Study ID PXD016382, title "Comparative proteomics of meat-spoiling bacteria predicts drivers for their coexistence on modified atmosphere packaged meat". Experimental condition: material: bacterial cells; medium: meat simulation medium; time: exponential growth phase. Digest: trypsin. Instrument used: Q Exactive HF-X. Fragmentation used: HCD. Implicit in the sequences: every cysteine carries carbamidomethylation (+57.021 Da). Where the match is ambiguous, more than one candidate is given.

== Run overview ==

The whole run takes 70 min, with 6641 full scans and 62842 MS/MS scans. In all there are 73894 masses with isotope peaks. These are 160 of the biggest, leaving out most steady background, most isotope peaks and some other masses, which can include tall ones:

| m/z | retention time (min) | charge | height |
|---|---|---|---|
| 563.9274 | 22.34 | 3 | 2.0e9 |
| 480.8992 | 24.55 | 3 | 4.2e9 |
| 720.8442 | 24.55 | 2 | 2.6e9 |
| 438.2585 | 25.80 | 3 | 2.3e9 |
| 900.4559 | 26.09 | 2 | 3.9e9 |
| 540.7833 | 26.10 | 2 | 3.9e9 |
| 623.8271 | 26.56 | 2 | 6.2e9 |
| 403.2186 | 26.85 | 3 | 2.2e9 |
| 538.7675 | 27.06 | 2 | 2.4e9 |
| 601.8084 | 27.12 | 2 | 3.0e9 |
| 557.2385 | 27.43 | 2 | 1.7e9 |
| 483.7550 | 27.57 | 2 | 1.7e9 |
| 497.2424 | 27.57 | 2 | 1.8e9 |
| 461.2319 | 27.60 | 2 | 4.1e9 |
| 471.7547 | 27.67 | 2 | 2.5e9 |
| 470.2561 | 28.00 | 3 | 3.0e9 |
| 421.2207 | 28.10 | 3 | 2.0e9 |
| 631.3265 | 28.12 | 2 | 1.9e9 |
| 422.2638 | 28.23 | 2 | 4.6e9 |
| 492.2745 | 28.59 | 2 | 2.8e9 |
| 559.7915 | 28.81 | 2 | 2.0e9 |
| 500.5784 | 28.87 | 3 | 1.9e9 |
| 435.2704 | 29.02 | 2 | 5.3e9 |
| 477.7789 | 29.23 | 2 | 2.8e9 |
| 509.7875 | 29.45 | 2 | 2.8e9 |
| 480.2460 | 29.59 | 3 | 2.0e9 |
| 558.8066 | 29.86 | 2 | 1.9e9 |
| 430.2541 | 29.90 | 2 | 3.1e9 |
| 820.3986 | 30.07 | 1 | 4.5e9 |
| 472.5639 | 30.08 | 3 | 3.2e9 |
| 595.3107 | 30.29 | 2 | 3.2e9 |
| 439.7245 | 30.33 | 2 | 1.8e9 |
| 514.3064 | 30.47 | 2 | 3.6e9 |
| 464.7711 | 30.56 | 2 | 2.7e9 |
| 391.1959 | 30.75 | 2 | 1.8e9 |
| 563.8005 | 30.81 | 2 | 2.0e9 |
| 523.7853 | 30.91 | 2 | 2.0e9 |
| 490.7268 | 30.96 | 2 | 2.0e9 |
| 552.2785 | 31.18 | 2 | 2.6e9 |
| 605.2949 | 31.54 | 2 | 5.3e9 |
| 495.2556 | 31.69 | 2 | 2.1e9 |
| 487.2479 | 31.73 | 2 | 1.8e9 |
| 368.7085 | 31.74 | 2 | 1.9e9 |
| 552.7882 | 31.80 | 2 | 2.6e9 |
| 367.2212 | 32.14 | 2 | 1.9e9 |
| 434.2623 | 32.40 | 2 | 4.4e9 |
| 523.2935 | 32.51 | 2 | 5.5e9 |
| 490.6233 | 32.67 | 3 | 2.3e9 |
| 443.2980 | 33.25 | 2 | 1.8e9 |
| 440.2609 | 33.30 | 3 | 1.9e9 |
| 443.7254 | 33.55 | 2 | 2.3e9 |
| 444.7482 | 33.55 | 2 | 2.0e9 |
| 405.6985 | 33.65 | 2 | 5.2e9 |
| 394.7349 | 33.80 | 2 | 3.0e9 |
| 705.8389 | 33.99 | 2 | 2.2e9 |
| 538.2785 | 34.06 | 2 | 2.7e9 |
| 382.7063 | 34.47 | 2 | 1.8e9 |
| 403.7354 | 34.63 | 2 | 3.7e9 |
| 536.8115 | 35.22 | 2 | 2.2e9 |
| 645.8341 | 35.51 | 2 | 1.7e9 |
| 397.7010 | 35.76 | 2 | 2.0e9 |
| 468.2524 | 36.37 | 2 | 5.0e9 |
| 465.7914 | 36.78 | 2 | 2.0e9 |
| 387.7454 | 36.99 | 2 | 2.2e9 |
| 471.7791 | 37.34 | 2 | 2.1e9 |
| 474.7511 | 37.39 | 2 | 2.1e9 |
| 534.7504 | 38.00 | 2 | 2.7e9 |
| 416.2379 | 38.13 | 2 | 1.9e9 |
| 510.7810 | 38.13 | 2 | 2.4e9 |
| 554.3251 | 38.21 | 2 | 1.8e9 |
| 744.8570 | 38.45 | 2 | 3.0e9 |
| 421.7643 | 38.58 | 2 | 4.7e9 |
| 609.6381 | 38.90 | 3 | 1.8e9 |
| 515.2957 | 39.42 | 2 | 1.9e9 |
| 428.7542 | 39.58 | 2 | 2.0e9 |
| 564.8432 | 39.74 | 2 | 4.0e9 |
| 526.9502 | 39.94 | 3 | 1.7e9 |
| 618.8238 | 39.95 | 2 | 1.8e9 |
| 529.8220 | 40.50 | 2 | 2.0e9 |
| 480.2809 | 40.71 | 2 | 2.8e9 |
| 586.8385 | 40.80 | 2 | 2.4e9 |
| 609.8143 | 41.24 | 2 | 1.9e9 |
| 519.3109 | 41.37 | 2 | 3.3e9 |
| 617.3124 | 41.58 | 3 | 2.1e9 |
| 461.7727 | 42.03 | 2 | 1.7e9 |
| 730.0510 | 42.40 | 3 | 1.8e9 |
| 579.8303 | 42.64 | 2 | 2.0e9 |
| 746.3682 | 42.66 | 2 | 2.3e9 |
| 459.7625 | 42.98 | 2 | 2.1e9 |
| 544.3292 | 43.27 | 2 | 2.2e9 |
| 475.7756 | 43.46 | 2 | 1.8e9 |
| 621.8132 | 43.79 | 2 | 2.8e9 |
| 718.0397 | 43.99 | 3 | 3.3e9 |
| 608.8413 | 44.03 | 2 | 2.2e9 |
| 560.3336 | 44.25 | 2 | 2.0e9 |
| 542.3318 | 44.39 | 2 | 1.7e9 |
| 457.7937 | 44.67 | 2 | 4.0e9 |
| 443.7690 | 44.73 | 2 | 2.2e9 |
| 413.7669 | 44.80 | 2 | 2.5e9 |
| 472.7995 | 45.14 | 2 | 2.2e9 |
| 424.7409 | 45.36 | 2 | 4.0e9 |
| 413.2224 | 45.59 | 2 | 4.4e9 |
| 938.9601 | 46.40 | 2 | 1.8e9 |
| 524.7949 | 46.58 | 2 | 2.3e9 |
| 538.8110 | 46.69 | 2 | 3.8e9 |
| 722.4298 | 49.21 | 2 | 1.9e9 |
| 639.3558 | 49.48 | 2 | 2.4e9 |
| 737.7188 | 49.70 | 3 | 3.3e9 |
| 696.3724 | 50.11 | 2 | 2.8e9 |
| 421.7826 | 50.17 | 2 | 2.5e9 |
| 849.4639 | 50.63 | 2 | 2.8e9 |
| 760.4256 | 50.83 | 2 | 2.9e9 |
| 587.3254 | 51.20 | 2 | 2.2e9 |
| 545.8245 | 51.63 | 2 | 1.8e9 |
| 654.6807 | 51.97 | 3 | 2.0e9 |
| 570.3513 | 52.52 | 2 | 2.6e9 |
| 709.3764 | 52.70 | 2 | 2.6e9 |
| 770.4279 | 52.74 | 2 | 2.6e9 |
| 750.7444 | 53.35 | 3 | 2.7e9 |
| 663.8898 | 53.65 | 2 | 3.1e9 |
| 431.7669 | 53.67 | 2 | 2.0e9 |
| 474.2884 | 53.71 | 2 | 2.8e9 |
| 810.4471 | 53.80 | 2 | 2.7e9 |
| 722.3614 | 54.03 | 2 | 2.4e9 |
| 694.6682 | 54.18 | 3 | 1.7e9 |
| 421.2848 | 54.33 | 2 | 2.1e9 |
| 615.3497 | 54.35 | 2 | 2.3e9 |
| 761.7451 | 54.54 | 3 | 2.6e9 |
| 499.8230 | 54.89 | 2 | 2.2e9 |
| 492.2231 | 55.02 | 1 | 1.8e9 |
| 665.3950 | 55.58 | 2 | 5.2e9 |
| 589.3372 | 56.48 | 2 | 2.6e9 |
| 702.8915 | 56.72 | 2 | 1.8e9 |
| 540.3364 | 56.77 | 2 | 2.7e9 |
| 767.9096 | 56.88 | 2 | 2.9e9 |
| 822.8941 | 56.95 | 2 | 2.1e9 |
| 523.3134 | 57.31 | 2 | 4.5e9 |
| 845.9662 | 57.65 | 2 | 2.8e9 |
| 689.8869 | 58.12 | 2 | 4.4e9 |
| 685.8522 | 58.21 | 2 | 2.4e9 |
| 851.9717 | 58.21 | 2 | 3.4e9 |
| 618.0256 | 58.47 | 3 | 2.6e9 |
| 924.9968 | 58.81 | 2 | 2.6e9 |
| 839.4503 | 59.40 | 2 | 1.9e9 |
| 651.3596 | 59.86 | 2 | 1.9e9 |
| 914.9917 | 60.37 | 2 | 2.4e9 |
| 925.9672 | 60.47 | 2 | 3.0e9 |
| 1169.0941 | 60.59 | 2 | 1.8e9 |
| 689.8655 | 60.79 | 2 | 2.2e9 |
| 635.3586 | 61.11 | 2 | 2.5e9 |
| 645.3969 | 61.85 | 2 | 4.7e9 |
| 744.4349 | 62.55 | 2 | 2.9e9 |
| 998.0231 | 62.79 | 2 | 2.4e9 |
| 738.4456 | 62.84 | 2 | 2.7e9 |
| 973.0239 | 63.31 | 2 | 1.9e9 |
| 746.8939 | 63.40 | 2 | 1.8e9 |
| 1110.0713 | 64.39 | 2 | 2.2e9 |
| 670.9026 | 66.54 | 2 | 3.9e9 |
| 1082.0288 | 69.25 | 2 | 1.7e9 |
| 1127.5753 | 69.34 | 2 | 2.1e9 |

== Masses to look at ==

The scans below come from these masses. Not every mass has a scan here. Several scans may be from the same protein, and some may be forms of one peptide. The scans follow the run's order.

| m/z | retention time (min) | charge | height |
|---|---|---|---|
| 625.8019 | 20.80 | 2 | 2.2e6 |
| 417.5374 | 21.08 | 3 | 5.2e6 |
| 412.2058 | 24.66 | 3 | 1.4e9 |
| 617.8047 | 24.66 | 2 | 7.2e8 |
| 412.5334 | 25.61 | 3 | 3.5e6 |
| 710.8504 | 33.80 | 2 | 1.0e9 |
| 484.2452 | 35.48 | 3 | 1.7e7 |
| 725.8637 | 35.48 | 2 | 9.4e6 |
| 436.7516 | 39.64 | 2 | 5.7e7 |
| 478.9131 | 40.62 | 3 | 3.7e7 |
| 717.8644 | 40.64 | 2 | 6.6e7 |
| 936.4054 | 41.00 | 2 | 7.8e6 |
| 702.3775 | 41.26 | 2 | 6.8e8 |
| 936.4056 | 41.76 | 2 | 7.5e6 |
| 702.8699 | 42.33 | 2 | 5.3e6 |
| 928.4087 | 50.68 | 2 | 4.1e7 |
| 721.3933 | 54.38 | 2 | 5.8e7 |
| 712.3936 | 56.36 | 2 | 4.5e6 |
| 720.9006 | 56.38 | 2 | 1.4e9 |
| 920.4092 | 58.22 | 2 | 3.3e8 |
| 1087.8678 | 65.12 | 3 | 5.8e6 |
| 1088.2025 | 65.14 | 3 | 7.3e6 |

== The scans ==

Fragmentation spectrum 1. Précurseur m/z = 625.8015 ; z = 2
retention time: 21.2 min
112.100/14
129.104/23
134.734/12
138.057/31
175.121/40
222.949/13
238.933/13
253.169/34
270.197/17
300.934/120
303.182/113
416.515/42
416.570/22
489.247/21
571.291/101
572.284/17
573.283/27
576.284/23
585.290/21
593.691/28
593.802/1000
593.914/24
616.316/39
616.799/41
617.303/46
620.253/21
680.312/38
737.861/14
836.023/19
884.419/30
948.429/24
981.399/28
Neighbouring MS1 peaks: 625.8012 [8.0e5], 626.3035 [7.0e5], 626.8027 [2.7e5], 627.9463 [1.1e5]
Hits:
#1 LRGEDTM[Oxidation]EQR [90%]
Annotated peaks:
m/z 175.121: y(1)
m/z 253.169: b(2)-NH3
m/z 270.197: b(2)
m/z 303.182: y(2)
m/z 571.291: b(5)
m/z 593.802: precursor-CH4SO²⁺
m/z 616.316: y(5)-CH4SO
m/z 616.799: precursor-H2O²⁺
m/z 617.303: precursor-H2O²⁺ isotope
m/z 680.312: y(5)
m/z 884.419: b(8)-CH4SO
m/z 948.429: b(8)
m/z 981.399: y(8)

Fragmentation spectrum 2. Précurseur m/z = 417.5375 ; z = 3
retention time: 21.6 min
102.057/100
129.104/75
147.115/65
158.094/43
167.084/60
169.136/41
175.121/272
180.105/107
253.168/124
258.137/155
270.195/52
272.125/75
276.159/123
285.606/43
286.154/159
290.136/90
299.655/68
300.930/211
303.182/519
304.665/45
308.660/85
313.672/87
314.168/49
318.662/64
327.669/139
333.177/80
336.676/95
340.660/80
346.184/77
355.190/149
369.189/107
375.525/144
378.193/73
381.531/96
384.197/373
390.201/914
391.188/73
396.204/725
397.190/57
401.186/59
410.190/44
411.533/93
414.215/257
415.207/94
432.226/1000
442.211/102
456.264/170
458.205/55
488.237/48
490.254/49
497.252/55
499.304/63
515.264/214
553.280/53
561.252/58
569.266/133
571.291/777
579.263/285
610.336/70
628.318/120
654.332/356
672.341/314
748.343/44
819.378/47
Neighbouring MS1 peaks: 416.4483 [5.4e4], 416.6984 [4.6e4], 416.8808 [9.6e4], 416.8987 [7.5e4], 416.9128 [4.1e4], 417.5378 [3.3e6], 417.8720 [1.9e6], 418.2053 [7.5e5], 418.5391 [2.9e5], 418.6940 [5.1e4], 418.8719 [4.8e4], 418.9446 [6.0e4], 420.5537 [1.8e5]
Same neutral mass as scan 1, in a different charge state and at about the same time. Recurring here: scan 1's b(2), b(5), y(1) and y(2).
Hits:
#1 LRGEDTM[Oxidation]EQR [99%]
Annotated peaks:
m/z 102.057: immonium E
m/z 158.094: y(1)-NH3
m/z 175.121: y(1)
m/z 253.168: b(2)-NH3
m/z 258.137: y(4)-CH4SO²⁺
m/z 270.195: b(2)
m/z 286.154: y(2)-NH3
m/z 290.136: y(4)²⁺
m/z 303.182: y(2)
m/z 308.660: y(5)-CH4SO²⁺
m/z 327.669: b(6)-H2O²⁺
m/z 336.676: b(6)²⁺
m/z 340.660: y(5)²⁺
m/z 396.204: precursor-CH4SO³⁺
m/z 401.186: b(7)-H2O²⁺
m/z 410.190: b(7)²⁺
m/z 411.533: precursor-H2O³⁺
m/z 414.215: y(3)-H2O
m/z 432.226: y(3)
m/z 456.264: b(4)
m/z 458.205: internal RGED
m/z 515.264: y(4)-CH4SO
m/z 553.280: b(5)-H2O
m/z 561.252: y(4)-H2O
m/z 571.291: b(5)
m/z 579.263: y(4)
m/z 654.332: b(6)-H2O
m/z 672.341: b(6)
m/z 819.378: b(7)

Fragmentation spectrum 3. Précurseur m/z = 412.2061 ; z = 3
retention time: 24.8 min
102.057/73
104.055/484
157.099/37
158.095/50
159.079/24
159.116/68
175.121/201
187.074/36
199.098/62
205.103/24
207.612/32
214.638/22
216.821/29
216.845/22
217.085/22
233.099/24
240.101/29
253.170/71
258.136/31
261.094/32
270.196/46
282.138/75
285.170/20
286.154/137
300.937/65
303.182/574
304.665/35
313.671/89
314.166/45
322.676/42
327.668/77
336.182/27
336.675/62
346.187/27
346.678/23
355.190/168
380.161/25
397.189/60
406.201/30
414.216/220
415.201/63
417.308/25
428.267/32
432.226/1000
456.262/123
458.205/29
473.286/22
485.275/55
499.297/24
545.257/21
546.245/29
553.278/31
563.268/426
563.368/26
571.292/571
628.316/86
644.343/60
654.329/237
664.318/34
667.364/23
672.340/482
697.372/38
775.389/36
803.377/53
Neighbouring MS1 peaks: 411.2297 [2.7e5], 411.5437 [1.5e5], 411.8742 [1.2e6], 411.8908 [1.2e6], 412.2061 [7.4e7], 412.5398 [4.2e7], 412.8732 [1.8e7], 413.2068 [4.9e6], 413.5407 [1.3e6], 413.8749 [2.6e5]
Relative to scan 1, the neutral mass is about 15.99 Da lighter. Shared peaks include that scan's b(2), b(5), y(1) and y(2). Moved by the same mass: scan 1's y(5) to 664.318.
Hits:
#1 LRGEDTMEQR [99%]
Annotated peaks:
m/z 102.057: immonium E
m/z 104.055: immonium M
m/z 158.095: y(1)-NH3
m/z 159.079: internal GE-CO
m/z 175.121: y(1)
m/z 187.074: internal GE
m/z 205.103: internal TM-CO
m/z 207.612: y(3)-H2O²⁺
m/z 217.085: internal DT
m/z 233.099: internal TM
m/z 253.170: b(2)-NH3
m/z 261.094: internal ME
m/z 270.196: b(2)
m/z 282.138: y(4)²⁺
m/z 285.170: y(2)-H2O
m/z 286.154: y(2)-NH3
m/z 303.182: y(2)
m/z 327.668: b(6)-H2O²⁺
m/z 336.675: b(6)²⁺
m/z 406.201: precursor-H2O³⁺
m/z 414.216: y(3)-H2O
m/z 415.201: y(3)-NH3
m/z 428.267: a(4)
m/z 432.226: y(3)
m/z 456.262: b(4)
m/z 458.205: b(8)-NH3²⁺
m/z 545.257: y(4)-H2O
m/z 546.245: y(4)-NH3
m/z 553.278: b(5)-H2O
m/z 563.268: y(4)
m/z 571.292: b(5)
m/z 644.343: a(6)
m/z 654.329: b(6)-H2O
m/z 664.318: y(5)
m/z 672.340: b(6)
m/z 775.389: a(7)
m/z 803.377: b(7)

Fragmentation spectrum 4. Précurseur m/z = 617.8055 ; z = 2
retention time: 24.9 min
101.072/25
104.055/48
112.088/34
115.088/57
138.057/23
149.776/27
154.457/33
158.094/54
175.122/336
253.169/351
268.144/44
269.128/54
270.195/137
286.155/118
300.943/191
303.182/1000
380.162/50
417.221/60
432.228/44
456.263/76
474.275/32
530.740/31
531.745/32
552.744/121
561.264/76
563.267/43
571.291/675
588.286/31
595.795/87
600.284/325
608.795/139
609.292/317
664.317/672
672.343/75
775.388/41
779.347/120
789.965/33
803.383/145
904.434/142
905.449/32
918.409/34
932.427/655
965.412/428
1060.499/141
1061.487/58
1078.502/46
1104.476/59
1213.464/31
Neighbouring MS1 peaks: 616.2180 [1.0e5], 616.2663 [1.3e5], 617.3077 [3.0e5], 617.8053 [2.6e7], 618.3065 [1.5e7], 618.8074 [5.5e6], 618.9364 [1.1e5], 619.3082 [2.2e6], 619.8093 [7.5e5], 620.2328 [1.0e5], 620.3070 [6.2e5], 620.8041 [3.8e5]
Same neutral mass as scan 3, in a different charge state and at about the same time. Recurring here: scan 3's b(5), b(6), b(7), y(1), y(2), y(3), y(4) and y(5).
Hits:
#1 LRGEDTMEQR [99%]
Annotated peaks:
m/z 101.072: immonium Q
m/z 104.055: immonium M
m/z 112.088: immonium R-NH3
m/z 158.094: y(1)-NH3
m/z 175.122: y(1)
m/z 253.169: b(2)-NH3
m/z 270.195: b(2)
m/z 286.155: y(2)-NH3
m/z 303.182: y(2)
m/z 432.228: y(3)
m/z 456.263: b(4)
m/z 552.744: y(9)-NH3²⁺
m/z 561.264: y(9)²⁺
m/z 563.267: y(4)
m/z 571.291: b(5)
m/z 608.795: precursor-H2O²⁺
m/z 609.292: precursor-NH3²⁺
m/z 664.317: y(5)
m/z 672.343: b(6)
m/z 775.388: a(7)
m/z 779.347: y(6)
m/z 803.383: b(7)
m/z 904.434: a(8)
m/z 932.427: b(8)
m/z 965.412: y(8)

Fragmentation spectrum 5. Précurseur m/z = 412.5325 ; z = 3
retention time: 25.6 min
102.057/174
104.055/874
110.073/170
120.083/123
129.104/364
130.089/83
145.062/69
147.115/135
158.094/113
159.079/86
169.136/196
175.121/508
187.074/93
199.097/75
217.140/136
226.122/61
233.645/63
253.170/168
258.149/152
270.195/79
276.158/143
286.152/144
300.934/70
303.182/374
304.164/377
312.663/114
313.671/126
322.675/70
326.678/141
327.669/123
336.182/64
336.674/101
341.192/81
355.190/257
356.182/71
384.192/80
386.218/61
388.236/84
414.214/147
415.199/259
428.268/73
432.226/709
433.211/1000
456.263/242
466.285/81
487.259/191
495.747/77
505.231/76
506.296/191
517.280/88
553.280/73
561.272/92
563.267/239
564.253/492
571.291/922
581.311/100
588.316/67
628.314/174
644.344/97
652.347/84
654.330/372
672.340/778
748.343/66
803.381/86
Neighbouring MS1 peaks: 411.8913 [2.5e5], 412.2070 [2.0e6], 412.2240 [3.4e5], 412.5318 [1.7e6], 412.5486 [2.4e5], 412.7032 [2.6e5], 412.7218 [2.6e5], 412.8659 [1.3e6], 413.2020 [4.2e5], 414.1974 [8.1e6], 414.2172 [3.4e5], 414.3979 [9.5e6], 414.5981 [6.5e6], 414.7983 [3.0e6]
Compared with scan 3, this peptide measures about 0.98 Da heavier. Shared peaks include that scan's b(2), b(4), b(5), b(6), b(6)²⁺, b(7) and y(1). Moved by the same mass: that scan's y(2) to 304.164, y(3) to 433.211, y(4) to 564.253.
Hits:
#1 LRGEDTMEQ[Deamidated]R [80%]
#2 LRGEDTMEQR selected as M+1 [15%]
Either deamidation, or the instrument picked a heavier isotope.
Annotated peaks for the leading candidate:
m/z 102.057: immonium E
m/z 104.055: immonium M
m/z 158.094: y(1)-NH3
m/z 159.079: internal GE-CO
m/z 175.121: y(1)
m/z 187.074: internal GE
m/z 253.170: b(2)-NH3
m/z 270.195: b(2)
m/z 286.152: b(5)²⁺
m/z 304.164: y(2)
m/z 327.669: b(6)-H2O²⁺
m/z 336.674: b(6)²⁺
m/z 415.199: y(3)-H2O
m/z 428.268: a(4)
m/z 433.211: y(3)
m/z 456.263: b(4)
m/z 553.280: b(5)-H2O
m/z 564.253: y(4)
m/z 571.291: b(5)
m/z 644.344: a(6)
m/z 654.330: b(6)-H2O
m/z 672.340: b(6)
m/z 803.381: b(7)

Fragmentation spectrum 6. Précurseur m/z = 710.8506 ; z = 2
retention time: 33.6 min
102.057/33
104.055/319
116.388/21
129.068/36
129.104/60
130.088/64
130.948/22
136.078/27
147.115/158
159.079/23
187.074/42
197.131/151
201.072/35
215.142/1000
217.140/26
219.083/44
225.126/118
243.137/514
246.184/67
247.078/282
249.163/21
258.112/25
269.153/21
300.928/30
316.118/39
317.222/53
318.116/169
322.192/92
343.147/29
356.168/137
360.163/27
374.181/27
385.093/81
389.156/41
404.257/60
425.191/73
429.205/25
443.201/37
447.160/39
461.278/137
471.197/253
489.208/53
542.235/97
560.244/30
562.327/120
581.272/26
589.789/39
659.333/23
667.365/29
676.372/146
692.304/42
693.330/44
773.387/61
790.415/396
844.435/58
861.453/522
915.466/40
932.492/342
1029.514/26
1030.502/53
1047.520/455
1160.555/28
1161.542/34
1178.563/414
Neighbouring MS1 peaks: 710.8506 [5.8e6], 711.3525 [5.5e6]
Hits:
#1 EIMDAANNTGSAVK [99%]
Annotated peaks:
m/z 102.057: a(1)
m/z 104.055: immonium M
m/z 129.104: y(1)-H2O
m/z 130.088: y(1)-NH3
m/z 147.115: y(1)
m/z 159.079: internal TG
m/z 187.074: internal DA
m/z 215.142: a(2)
m/z 219.083: internal MD-CO
m/z 225.126: b(2)-H2O
m/z 243.137: b(2)
m/z 246.184: y(2)
m/z 247.078: internal MD
m/z 258.112: internal DAA
m/z 317.222: y(3)
m/z 318.116: internal MDA
m/z 356.168: b(3)-H2O
m/z 360.163: internal IMD
m/z 374.181: b(3)
m/z 389.156: internal MDAA
m/z 404.257: y(4)
m/z 461.278: y(5)
m/z 471.197: b(4)-H2O
m/z 489.208: b(4)
m/z 542.235: b(5)-H2O
m/z 560.244: b(5)
m/z 562.327: y(6)
m/z 581.272: y(12)-NH3²⁺
m/z 589.789: y(12)²⁺
m/z 676.372: y(7)
m/z 773.387: y(8)-NH3
m/z 790.415: y(8)
m/z 844.435: y(9)-NH3
m/z 861.453: y(9)
m/z 915.466: y(10)-NH3
m/z 932.492: y(10)
m/z 1029.514: y(11)-H2O
m/z 1030.502: y(11)-NH3
m/z 1047.520: y(11)
m/z 1160.555: y(12)-H2O
m/z 1161.542: y(12)-NH3
m/z 1178.563: y(12)

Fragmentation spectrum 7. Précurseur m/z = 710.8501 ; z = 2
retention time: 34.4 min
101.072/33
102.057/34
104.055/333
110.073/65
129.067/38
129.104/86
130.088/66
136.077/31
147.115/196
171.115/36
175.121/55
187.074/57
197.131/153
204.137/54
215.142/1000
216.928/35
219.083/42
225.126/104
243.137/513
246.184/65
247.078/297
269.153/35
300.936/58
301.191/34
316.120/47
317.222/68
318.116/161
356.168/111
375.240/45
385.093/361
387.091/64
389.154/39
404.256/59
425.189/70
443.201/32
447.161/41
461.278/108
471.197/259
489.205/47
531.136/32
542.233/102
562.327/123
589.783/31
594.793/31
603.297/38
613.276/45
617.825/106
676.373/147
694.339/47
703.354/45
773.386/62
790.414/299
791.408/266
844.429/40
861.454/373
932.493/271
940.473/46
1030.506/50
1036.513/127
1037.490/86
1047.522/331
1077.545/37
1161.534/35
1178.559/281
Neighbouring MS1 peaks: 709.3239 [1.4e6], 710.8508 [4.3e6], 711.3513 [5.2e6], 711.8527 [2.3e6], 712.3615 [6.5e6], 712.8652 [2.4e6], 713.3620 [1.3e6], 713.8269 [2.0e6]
The same precursor as scan 6. Shared peaks include that scan's y(6), y(7), y(8), y(9), y(10), y(11), y(12) and y(12)²⁺.
Hits:
#1 EIMDAANNTGSAVK [99%]
Annotated peaks:
m/z 102.057: a(1)
m/z 104.055: immonium M
m/z 129.104: y(1)-H2O
m/z 130.088: y(1)-NH3
m/z 147.115: y(1)
m/z 171.115: internal AV
m/z 187.074: internal DA
m/z 215.142: a(2)
m/z 219.083: internal MD-CO
m/z 225.126: b(2)-H2O
m/z 243.137: b(2)
m/z 246.184: y(2)
m/z 247.078: internal MD
m/z 317.222: y(3)
m/z 318.116: internal MDA
m/z 356.168: b(3)-H2O
m/z 389.154: internal MDAA
m/z 404.256: y(4)
m/z 461.278: y(5)
m/z 471.197: b(4)-H2O
m/z 489.205: b(4)
m/z 542.233: b(5)-H2O
m/z 562.327: y(6)
m/z 589.783: y(12)²⁺
m/z 613.276: b(6)-H2O
m/z 676.373: y(7)
m/z 773.386: y(8)-NH3
m/z 790.414: y(8)
m/z 844.429: y(9)-NH3
m/z 861.454: y(9)
m/z 932.493: y(10)
m/z 1047.522: y(11)
m/z 1161.534: y(12)-NH3
m/z 1178.559: y(12)

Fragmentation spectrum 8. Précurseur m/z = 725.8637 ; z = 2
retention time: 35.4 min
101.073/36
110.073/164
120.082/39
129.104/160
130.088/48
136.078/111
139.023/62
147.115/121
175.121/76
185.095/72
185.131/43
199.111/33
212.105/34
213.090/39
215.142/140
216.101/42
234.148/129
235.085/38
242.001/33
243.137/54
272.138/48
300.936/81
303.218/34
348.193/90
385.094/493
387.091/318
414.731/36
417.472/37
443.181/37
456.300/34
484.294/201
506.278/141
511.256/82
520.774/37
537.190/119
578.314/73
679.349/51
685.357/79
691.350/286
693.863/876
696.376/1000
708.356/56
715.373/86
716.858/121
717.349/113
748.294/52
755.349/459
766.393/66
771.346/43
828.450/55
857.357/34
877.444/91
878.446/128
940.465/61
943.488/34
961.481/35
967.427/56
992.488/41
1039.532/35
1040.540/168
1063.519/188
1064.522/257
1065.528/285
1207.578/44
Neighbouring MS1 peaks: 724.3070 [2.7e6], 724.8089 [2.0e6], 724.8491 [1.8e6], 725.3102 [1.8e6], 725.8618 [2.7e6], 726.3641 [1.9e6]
Hits:
#1 RDVLPDPM[Oxidation]YNSK [99%]
Annotated peaks:
m/z 129.104: y(1)-H2O
m/z 130.088: y(1)-NH3
m/z 136.078: immonium Y
m/z 147.115: y(1)
m/z 234.148: y(2)
m/z 272.138: b(2)
m/z 348.193: y(3)
m/z 456.300: a(4)
m/z 484.294: b(4)
m/z 511.256: y(4)
m/z 679.349: b(6)-NH3
m/z 691.350: y(6)-CH4SO
m/z 693.863: precursor-CH4SO²⁺
m/z 696.376: b(6)
m/z 716.858: precursor-H2O²⁺
m/z 717.349: precursor-NH3²⁺
m/z 755.349: y(6)
m/z 940.465: b(8)
m/z 967.427: y(8)
m/z 1039.532: b(9)-CH4SO

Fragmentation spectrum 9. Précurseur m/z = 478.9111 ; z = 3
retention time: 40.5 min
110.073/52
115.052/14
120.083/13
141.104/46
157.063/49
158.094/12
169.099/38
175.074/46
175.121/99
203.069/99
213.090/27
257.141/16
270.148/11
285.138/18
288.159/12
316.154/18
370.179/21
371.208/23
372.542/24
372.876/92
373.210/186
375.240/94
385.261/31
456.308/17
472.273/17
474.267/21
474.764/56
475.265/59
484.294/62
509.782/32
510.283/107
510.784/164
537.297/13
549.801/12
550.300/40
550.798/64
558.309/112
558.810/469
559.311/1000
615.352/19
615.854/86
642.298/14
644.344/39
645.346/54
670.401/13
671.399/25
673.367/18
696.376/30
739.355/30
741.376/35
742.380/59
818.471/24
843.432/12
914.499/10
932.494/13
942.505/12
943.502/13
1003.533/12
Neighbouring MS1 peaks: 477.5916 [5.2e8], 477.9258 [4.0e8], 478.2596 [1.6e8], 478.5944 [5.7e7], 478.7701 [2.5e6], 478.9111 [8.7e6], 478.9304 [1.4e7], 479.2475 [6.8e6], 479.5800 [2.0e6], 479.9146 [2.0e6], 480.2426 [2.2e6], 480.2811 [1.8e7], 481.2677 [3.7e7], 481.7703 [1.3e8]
Compared with scan 8, this peptide measures about 16.00 Da lighter. Shared peaks include that scan's b(4) and b(6). Shifted by that mass: scan 8's y(6) to 739.355.
Hits:
#1 RDVLPDPMYNSK [90%]
Annotated peaks:
m/z 370.179: y(6)²⁺
m/z 371.208: b(3)
m/z 484.294: b(4)
m/z 642.298: y(5)
m/z 696.376: b(6)
m/z 739.355: y(6)

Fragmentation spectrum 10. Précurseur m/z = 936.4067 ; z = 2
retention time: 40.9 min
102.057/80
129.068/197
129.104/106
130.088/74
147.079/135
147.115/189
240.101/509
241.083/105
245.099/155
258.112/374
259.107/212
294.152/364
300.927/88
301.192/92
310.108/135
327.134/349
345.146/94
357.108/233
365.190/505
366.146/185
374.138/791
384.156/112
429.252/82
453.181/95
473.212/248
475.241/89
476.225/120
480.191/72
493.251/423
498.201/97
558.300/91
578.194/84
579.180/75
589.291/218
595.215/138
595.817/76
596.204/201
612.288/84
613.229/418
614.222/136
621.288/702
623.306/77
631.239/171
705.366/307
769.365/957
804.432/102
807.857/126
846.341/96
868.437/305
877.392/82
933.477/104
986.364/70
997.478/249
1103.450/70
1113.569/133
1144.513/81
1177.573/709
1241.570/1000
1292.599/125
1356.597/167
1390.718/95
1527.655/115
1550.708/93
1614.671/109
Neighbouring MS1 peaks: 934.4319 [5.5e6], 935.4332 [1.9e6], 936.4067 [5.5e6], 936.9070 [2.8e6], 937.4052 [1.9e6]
Hits:
#1 EQSGNDPM[Oxidation]EVFEQAM[Oxidation]K [99%]
Annotated peaks:
m/z 102.057: a(1)
m/z 129.104: y(1)-H2O
m/z 130.088: y(1)-NH3
m/z 147.115: y(1)
m/z 240.101: b(2)-H2O
m/z 241.083: b(2)-NH3
m/z 245.099: internal PM[Oxidation]
m/z 258.112: b(2)
m/z 259.107: internal SGN
m/z 294.152: y(2)
m/z 301.192: y(3)-CH4SO
m/z 327.134: b(3)-H2O
m/z 345.146: b(3)
m/z 365.190: y(3)
m/z 374.138: internal SGND
m/z 384.156: b(4)-H2O
m/z 429.252: y(4)-CH4SO
m/z 473.212: internal PM[Oxidation]EV
m/z 475.241: y(4)-H2O
m/z 476.225: y(4)-NH3
m/z 493.251: y(4)
m/z 498.201: b(5)-H2O
m/z 589.291: y(10)-CH4SO²⁺
m/z 612.288: y(10)-H2O²⁺
m/z 613.229: b(6)-H2O
m/z 621.288: y(10)²⁺
m/z 631.239: b(6)
m/z 705.366: y(6)-CH4SO
m/z 769.365: y(6)
m/z 804.432: y(7)-CH4SO
m/z 807.857: y(14)²⁺
m/z 868.437: y(7)
m/z 933.477: y(8)-CH4SO
m/z 986.364: b(9)-H2O
m/z 997.478: y(8)
m/z 1103.450: b(10)
m/z 1144.513: y(9)
m/z 1177.573: y(10)-CH4SO
m/z 1241.570: y(10)
m/z 1292.599: y(11)-CH4SO
m/z 1356.597: y(11)
m/z 1527.655: y(13)
m/z 1550.708: y(14)-CH4SO

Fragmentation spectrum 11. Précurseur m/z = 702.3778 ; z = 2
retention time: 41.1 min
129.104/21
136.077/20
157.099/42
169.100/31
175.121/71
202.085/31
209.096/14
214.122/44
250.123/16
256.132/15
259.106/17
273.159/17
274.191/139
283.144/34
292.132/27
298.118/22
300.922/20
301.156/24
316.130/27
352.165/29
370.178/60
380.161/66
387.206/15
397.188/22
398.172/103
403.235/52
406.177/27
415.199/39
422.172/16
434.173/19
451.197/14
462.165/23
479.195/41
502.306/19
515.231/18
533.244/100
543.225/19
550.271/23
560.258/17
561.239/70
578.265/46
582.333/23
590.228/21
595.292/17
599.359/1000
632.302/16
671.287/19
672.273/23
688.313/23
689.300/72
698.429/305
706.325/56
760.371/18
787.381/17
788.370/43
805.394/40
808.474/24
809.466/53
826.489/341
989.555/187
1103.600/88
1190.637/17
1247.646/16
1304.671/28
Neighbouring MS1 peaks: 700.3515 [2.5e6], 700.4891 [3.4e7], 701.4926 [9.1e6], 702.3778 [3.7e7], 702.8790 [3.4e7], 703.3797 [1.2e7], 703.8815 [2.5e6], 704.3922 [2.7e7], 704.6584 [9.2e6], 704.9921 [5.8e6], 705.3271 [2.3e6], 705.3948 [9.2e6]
Hits:
#1 VGGSNYQVPVEVR [99%]
Annotated peaks:
m/z 129.104: a(2)
m/z 136.077: immonium Y
m/z 157.099: b(2)
m/z 175.121: y(1)
m/z 202.085: internal SN
m/z 214.122: b(3)
m/z 259.106: internal GSN
m/z 273.159: a(4)
m/z 274.191: y(2)
m/z 283.144: b(4)-H2O
m/z 292.132: internal YQ
m/z 301.156: b(4)
m/z 316.130: internal GGSN
m/z 387.206: a(5)
m/z 397.188: b(5)-H2O
m/z 398.172: b(5)-NH3
m/z 403.235: y(3)
m/z 406.177: internal NYQ
m/z 415.199: b(5)
m/z 422.172: internal GSNY
m/z 502.306: y(4)
m/z 550.271: a(6)
m/z 560.258: b(6)-H2O
m/z 561.239: b(6)-NH3
m/z 578.265: b(6)
m/z 582.333: y(5)-NH3
m/z 599.359: y(5)
m/z 688.313: b(7)-H2O
m/z 689.300: b(7)-NH3
m/z 698.429: y(6)
m/z 706.325: b(7)
m/z 787.381: b(8)-H2O
m/z 788.370: b(8)-NH3
m/z 805.394: b(8)
m/z 808.474: y(7)-H2O
m/z 809.466: y(7)-NH3
m/z 826.489: y(7)
m/z 989.555: y(8)
m/z 1103.600: y(9)
m/z 1190.637: y(10)
m/z 1247.646: y(11)
m/z 1304.671: y(12)

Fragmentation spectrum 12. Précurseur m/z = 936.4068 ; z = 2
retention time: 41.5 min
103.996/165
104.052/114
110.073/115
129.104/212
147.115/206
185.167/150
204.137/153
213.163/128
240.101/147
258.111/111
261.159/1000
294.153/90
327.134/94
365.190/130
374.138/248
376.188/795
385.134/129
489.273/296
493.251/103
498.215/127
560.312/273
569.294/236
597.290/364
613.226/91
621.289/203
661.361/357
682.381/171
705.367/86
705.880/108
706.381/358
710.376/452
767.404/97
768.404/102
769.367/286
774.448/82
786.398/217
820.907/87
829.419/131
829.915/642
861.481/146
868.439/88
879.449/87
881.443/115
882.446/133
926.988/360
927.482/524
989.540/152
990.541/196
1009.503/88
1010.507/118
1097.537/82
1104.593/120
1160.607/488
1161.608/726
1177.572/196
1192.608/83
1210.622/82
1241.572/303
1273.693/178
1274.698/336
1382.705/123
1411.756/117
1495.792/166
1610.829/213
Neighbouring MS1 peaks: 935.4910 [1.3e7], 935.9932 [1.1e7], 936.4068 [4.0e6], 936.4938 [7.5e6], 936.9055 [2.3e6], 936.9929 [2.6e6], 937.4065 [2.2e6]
The same precursor as scan 10. The peaks in common include that scan's y(1), y(2), y(3), y(4), y(6), y(7), y(10) and y(10)²⁺.
Hits:
#1 EQSGNDPM[Oxidation]EVFEQAM[Oxidation]K [90%]
Annotated peaks:
m/z 129.104: y(1)-H2O
m/z 147.115: y(1)
m/z 240.101: b(2)-H2O
m/z 258.111: b(2)
m/z 294.153: y(2)
m/z 327.134: b(3)-H2O
m/z 365.190: y(3)
m/z 493.251: y(4)
m/z 613.226: b(6)-H2O
m/z 621.289: y(10)²⁺
m/z 705.367: y(6)-CH4SO
m/z 769.367: y(6)
m/z 868.439: y(7)
m/z 1177.572: y(10)-CH4SO
m/z 1241.572: y(10)
Likely interfering peptide: LVSCHLGNGASITAIDGGK [z=2] - y(2) 204.137, b(2) 213.163, y(3) 261.159, y(4) 376.188, y(5) 489.273, y(6) 560.312, b(5) 597.290, y(7) 661.361, b(6) 710.376, y(8) 774.448, y(9) 861.481, b(8) 881.443, y(11) 989.540, b(10) 1009.503, y(13) 1160.607, y(14) 1273.693

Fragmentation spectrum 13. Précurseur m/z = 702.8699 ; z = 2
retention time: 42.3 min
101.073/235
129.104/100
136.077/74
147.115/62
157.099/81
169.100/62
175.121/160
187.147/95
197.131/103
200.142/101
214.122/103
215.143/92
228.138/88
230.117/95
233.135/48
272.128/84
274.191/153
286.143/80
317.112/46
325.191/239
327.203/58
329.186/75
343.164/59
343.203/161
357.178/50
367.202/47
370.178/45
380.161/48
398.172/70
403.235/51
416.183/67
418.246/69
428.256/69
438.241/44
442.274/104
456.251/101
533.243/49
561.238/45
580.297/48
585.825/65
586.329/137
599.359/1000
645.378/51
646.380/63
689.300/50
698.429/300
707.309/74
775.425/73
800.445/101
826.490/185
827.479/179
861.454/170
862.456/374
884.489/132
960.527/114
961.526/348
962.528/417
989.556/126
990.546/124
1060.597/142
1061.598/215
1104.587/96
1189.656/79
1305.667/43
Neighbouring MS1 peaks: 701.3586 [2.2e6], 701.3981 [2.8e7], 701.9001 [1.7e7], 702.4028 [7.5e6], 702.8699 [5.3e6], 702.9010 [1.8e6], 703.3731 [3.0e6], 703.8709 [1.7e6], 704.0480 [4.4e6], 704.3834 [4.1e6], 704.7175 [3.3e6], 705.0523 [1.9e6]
Against scan 11, the neutral mass is about 0.98 Da heavier. Shared peaks include that scan's b(3), y(1), y(2), y(3), y(5), y(6), y(7) and y(8). Shifted by that mass: that scan's b(5) to 416.183, b(7) to 707.309, y(9) to 1104.587, y(12) to 1305.667.
Hits:
#1 VGGSN[Deamidated]YQVPVEVR [98%]
Annotated peaks:
m/z 101.073: immonium Q
m/z 129.104: a(2)
m/z 136.077: immonium Y
m/z 157.099: b(2)
m/z 175.121: y(1)
m/z 214.122: b(3)
m/z 274.191: y(2)
m/z 317.112: internal GGSN[Deamidated]
m/z 325.191: internal QVP
m/z 398.172: b(5)-H2O
m/z 403.235: y(3)
m/z 416.183: b(5)
m/z 561.238: b(6)-H2O
m/z 599.359: y(5)
m/z 689.300: b(7)-H2O
m/z 698.429: y(6)
m/z 707.309: b(7)
m/z 826.490: y(7)
m/z 989.556: y(8)
m/z 1104.587: y(9)
m/z 1305.667: y(12)

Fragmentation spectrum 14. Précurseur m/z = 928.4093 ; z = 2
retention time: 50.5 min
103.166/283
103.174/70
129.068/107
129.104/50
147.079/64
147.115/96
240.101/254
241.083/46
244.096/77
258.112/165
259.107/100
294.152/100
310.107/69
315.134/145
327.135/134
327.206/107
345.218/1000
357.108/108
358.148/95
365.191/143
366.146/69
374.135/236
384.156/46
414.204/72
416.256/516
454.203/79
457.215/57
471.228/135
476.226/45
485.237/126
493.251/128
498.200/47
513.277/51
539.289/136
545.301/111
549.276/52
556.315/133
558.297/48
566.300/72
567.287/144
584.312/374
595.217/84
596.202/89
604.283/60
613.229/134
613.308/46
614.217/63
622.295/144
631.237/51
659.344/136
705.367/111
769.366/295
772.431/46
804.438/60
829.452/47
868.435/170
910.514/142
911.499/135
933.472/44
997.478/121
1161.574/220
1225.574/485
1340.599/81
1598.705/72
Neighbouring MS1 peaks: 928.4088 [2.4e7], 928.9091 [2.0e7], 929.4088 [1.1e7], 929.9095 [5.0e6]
Compared with scan 10, this peptide measures about 15.99 Da lighter. Recurring here: scan 10's b(6), y(1), y(2), y(3), y(4), y(6), y(7) and y(8). Shifted by that mass: scan 10's y(10) to 1225.574, y(11) to 1340.599.
Hits:
#1 EQSGNDPMEVFEQAM[Oxidation]K [99%]
Annotated peaks:
m/z 129.104: y(1)-H2O
m/z 147.115: y(1)
m/z 240.101: b(2)-H2O
m/z 241.083: b(2)-NH3
m/z 258.112: b(2)
m/z 259.107: internal SGN
m/z 294.152: y(2)
m/z 327.135: b(3)-H2O
m/z 358.148: internal PME
m/z 365.191: y(3)
m/z 374.135: internal SGND
m/z 384.156: b(4)-H2O
m/z 457.215: internal PMEV
m/z 476.226: y(4)-NH3
m/z 493.251: y(4)
m/z 498.200: b(5)-H2O
m/z 558.297: y(5)-CH4SO
m/z 604.283: y(5)-H2O
m/z 613.229: b(6)-H2O
m/z 614.217: b(6)-NH3
m/z 622.295: y(5)
m/z 631.237: b(6)
m/z 705.367: y(6)-CH4SO
m/z 769.366: y(6)
m/z 804.438: y(7)-CH4SO
m/z 868.435: y(7)
m/z 997.478: y(8)
m/z 1161.574: y(10)-CH4SO
m/z 1225.574: y(10)
m/z 1340.599: y(11)
m/z 1598.705: y(14)

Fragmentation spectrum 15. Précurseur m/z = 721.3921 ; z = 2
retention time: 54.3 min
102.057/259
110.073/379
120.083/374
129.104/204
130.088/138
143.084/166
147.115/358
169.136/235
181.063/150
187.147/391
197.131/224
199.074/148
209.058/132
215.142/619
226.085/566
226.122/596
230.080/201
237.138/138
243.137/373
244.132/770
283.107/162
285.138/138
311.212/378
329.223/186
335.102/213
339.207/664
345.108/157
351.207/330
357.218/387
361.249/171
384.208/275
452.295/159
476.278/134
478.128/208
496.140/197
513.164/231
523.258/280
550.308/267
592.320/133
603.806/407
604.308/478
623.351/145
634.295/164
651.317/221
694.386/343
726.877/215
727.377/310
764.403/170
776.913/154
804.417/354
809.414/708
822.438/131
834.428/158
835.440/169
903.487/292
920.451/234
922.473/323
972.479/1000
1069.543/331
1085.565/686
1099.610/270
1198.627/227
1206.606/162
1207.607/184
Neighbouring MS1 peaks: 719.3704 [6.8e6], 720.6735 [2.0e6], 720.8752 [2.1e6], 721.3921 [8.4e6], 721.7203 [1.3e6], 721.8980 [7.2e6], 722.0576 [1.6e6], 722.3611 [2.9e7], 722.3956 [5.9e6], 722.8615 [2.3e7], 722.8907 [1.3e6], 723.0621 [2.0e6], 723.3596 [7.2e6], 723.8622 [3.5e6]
Hits:
#1 AATILYN[Deamidated]AFDTIK [99%]
Annotated peaks:
m/z 120.083: immonium F
m/z 129.104: y(1)-H2O
m/z 130.088: y(1)-NH3
m/z 143.084: b(2)
m/z 147.115: y(1)
m/z 226.122: b(3)-H2O
m/z 244.132: b(3)
m/z 329.223: a(4)
m/z 339.207: b(4)-H2O
m/z 357.218: b(4)
m/z 361.249: y(3)
m/z 452.295: b(5)-H2O
m/z 476.278: y(4)
m/z 623.351: y(5)
m/z 694.386: y(6)
m/z 809.414: y(7)
m/z 972.479: y(8)
m/z 1085.565: y(9)

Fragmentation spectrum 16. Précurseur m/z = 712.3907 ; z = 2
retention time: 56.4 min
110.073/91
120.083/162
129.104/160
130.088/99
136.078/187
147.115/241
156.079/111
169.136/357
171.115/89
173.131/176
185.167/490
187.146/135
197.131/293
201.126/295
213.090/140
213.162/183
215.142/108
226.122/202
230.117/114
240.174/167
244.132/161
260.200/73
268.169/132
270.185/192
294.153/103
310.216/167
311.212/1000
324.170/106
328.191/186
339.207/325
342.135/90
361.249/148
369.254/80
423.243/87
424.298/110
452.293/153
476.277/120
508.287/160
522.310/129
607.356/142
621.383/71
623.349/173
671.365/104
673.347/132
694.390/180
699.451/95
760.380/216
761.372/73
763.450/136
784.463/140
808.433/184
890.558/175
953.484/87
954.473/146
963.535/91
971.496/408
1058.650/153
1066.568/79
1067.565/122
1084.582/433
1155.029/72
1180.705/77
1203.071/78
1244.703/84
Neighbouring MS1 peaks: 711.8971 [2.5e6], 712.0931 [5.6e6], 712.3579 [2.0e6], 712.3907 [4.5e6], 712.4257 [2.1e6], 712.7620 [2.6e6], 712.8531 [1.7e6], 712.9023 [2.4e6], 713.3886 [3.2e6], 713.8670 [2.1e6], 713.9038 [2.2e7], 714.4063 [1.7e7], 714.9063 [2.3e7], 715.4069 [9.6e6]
Hits: none found

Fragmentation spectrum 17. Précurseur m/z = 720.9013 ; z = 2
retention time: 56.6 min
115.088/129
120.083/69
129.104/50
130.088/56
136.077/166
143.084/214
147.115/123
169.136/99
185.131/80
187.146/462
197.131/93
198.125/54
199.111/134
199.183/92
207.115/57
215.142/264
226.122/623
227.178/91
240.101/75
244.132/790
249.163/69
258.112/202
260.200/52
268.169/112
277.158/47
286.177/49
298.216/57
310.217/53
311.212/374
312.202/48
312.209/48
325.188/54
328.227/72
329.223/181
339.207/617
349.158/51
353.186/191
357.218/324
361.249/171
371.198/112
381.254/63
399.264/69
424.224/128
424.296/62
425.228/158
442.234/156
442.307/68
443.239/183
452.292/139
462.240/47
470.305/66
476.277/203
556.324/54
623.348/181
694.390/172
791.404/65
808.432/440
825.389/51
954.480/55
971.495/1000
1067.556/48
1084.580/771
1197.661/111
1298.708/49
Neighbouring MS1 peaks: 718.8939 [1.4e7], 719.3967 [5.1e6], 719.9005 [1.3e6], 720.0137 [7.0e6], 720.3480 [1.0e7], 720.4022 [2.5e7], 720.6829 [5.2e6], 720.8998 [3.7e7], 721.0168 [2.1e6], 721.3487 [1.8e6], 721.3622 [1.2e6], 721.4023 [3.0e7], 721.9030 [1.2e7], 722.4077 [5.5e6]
Relative to scan 15, this peptide measures about 0.98 Da lighter. The peaks in common include that scan's b(2), b(3), b(4), y(1), y(3), y(4), y(5) and y(6). Shifted by that mass: scan 15's y(7) to 808.432, y(8) to 971.495, y(9) to 1084.580.
Hits:
#1 AATILYNAFDTIK [99%]
Annotated peaks:
m/z 115.088: a(2)
m/z 120.083: immonium F
m/z 129.104: y(1)-H2O
m/z 130.088: y(1)-NH3
m/z 136.077: immonium Y
m/z 143.084: b(2)
m/z 147.115: y(1)
m/z 187.146: internal TI-CO
m/z 197.131: internal TI-H2O
m/z 199.183: internal IL-CO
m/z 215.142: internal TI
m/z 226.122: b(3)-H2O
m/z 227.178: internal IL
m/z 244.132: b(3)
m/z 249.163: internal LY-CO
m/z 260.200: y(2)
m/z 268.169: internal ATI-H2O
m/z 277.158: internal LY
m/z 286.177: internal ATI
m/z 310.217: internal TIL-H2O
m/z 328.227: internal TIL
m/z 329.223: a(4)
m/z 339.207: b(4)-H2O
m/z 349.158: internal YNA
m/z 357.218: b(4)
m/z 361.249: y(3)
m/z 399.264: internal ATIL
m/z 442.307: a(5)
m/z 452.292: b(5)-H2O
m/z 462.240: internal LYNA
m/z 470.305: b(5)
m/z 476.277: y(4)
m/z 623.348: y(5)
m/z 694.390: y(6)
m/z 791.404: y(7)-NH3
m/z 808.432: y(7)
m/z 971.495: y(8)
m/z 1067.556: y(9)-NH3
m/z 1084.580: y(9)
m/z 1197.661: y(10)
m/z 1298.708: y(11)

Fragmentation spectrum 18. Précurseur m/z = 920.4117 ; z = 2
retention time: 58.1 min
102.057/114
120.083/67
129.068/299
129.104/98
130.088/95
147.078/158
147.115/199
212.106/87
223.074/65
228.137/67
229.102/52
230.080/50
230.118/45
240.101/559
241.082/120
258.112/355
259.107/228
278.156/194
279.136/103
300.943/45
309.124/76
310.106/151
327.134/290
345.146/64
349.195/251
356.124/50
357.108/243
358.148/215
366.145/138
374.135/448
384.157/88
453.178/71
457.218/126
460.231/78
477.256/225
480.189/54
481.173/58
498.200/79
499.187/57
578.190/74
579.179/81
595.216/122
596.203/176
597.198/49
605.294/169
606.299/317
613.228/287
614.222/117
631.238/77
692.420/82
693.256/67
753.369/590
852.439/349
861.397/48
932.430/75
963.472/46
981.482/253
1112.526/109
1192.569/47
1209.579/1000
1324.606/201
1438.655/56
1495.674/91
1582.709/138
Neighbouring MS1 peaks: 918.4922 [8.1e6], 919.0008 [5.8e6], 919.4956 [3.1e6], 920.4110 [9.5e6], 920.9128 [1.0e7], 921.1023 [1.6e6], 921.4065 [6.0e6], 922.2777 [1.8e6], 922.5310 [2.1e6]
Relative to scan 14, this peptide measures about 16.00 Da lighter. Shared peaks include scan 14's b(2), b(6) and y(1). Moved by the same mass: that scan's y(2) to 278.156, y(3) to 349.195, y(4) to 477.256, y(5) to 606.299, y(6) to 753.369.
Hits:
#1 EQSGNDPMEVFEQAMK [99%]
Annotated peaks:
m/z 102.057: a(1)
m/z 120.083: immonium F
m/z 129.104: y(1)-H2O
m/z 130.088: y(1)-NH3
m/z 147.115: y(1)
m/z 229.102: internal PM
m/z 230.080: internal ND
m/z 230.118: a(2)
m/z 240.101: b(2)-H2O
m/z 241.082: b(2)-NH3
m/z 258.112: b(2)
m/z 259.107: internal SGN
m/z 278.156: y(2)
m/z 327.134: b(3)-H2O
m/z 345.146: b(3)
m/z 349.195: y(3)
m/z 358.148: internal PME
m/z 374.135: internal SGND
m/z 384.157: b(4)-H2O
m/z 457.218: internal PMEV
m/z 460.231: y(4)-NH3
m/z 477.256: y(4)
m/z 498.200: b(5)-H2O
m/z 499.187: b(5)-NH3
m/z 605.294: y(10)²⁺
m/z 606.299: y(5)
m/z 613.228: b(6)-H2O
m/z 631.238: b(6)
m/z 753.369: y(6)
m/z 852.439: y(7)
m/z 963.472: y(8)-H2O
m/z 981.482: y(8)
m/z 1112.526: y(9)
m/z 1209.579: y(10)
m/z 1324.606: y(11)
m/z 1438.655: y(12)
m/z 1495.674: y(13)
m/z 1582.709: y(14)

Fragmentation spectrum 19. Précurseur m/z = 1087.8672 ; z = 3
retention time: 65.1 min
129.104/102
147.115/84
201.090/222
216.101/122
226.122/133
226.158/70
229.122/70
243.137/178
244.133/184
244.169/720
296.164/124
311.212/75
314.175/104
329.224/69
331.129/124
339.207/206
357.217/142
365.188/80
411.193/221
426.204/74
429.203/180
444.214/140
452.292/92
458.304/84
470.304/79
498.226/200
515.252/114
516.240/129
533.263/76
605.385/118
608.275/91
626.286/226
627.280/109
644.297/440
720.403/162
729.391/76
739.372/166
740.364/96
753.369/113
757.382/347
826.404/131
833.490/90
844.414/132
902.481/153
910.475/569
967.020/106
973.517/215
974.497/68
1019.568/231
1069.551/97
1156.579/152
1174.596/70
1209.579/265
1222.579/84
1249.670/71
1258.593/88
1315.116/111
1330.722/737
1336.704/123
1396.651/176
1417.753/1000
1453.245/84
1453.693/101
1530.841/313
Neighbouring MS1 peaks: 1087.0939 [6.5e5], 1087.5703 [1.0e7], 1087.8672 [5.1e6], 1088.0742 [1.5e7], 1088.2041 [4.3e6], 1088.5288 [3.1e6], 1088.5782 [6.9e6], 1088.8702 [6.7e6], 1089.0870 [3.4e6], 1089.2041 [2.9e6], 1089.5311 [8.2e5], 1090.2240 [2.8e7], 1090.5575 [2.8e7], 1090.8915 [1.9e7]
Against scan 18, the neutral mass is about 1421.77 Da heavier. Shared peaks include scan 18's y(1), y(6) and y(10).
Hits:
#1 AATILYNAFDTIKEQSGNDPMEVFEQAMK [90%]
Annotated peaks:
m/z 129.104: y(1)-H2O
m/z 147.115: y(1)
m/z 226.122: b(3)-H2O
m/z 244.133: b(3)
m/z 329.224: a(4)
m/z 339.207: b(4)-H2O
m/z 357.217: b(4)
m/z 452.292: b(5)-H2O
m/z 470.304: b(5)
m/z 753.369: y(6)
m/z 1209.579: y(10)
m/z 1222.579: y(21)²⁺
m/z 1315.116: y(23)²⁺
m/z 1396.651: y(24)²⁺

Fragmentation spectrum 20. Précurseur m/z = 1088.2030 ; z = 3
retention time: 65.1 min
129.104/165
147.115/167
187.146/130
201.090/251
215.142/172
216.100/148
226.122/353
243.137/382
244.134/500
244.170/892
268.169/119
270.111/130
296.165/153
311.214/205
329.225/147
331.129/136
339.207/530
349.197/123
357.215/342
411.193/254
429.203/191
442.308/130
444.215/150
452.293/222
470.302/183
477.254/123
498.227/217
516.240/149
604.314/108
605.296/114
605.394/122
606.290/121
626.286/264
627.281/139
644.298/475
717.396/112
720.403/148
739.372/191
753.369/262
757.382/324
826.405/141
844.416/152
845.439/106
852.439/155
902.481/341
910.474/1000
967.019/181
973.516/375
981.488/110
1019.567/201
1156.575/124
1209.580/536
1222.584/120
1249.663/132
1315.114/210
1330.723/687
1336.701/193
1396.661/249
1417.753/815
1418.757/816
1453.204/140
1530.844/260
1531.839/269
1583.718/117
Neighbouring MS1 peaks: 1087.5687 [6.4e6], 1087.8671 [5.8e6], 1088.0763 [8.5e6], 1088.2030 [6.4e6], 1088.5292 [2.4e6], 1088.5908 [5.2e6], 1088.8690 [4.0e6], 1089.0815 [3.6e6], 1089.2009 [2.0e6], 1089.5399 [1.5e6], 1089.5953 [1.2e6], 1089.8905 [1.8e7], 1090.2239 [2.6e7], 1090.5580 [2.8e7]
Hits:
#1 AATILYNAFDTIKEQSGNDPMEVFEQAMK selected as M+1 [90%]
Annotated peaks:
m/z 129.104: y(1)-H2O
m/z 147.115: y(1)
m/z 226.122: b(3)-H2O
m/z 244.134: b(3)
m/z 329.225: a(4)
m/z 339.207: b(4)-H2O
m/z 349.197: y(3)
m/z 357.215: b(4)
m/z 442.308: a(5)
m/z 452.293: b(5)-H2O
m/z 470.302: b(5)
m/z 477.254: y(4)
m/z 605.296: y(10)²⁺
m/z 753.369: y(6)
m/z 852.439: y(7)
m/z 981.488: y(8)
m/z 1209.580: y(10)
m/z 1222.584: y(21)²⁺
m/z 1315.114: y(23)²⁺
m/z 1396.661: y(24)²⁺
m/z 1453.204: y(25)²⁺

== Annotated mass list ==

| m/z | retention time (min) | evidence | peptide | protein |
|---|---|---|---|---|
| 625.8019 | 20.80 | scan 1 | LRGEDTM[Oxidation]EQR | rpsG |
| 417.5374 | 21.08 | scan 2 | LRGEDTM[Oxidation]EQR | rpsG |
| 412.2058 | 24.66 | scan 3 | LRGEDTMEQR | rpsG |
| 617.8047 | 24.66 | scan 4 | LRGEDTMEQR | rpsG |
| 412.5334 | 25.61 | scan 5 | LRGEDTMEQ[Deamidated]R (uncertain) | rpsG |
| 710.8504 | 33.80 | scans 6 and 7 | EIMDAANNTGSAVK | rpsG |
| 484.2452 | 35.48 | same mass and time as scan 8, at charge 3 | RDVLPDPM[Oxidation]YNSK | rpsG |
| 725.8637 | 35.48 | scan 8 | RDVLPDPM[Oxidation]YNSK | rpsG |
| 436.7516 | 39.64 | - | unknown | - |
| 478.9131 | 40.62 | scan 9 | RDVLPDPMYNSK | rpsG |
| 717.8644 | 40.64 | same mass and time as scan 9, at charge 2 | RDVLPDPMYNSK | rpsG |
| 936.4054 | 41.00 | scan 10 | EQSGNDPM[Oxidation]EVFEQAM[Oxidation]K | rpsG |
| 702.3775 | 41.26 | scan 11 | VGGSNYQVPVEVR | rpsG |
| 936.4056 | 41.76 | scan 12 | EQSGNDPM[Oxidation]EVFEQAM[Oxidation]K | rpsG |
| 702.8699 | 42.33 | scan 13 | VGGSN[Deamidated]YQVPVEVR | rpsG |
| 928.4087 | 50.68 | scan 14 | EQSGNDPMEVFEQAM[Oxidation]K | rpsG |
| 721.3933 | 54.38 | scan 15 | AATILYN[Deamidated]AFDTIK | rpsG |
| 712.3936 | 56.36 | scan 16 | unknown | - |
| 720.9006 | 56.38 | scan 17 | AATILYNAFDTIK | rpsG |
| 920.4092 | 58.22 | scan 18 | EQSGNDPMEVFEQAMK | rpsG |
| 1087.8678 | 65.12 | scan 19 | AATILYNAFDTIKEQSGNDPMEVFEQAMK | rpsG |
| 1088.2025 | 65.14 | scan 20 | AATILYNAFDTIKEQSGNDPMEVFEQAMK selected as M+1 | rpsG |

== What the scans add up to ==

- Scans 1, 2, 3, 4, 5, 6, 7, 8, 9, 10, 11, 12, 13, 14, 15, 17, 18, 19 and 20: 7 peptides of Small ribosomal subunit protein uS7 (rpsG, A0AAW9K409). These scans cover residues 10-21, 39-67, 80-92, 110-119 and 123-136 of its 156 residues.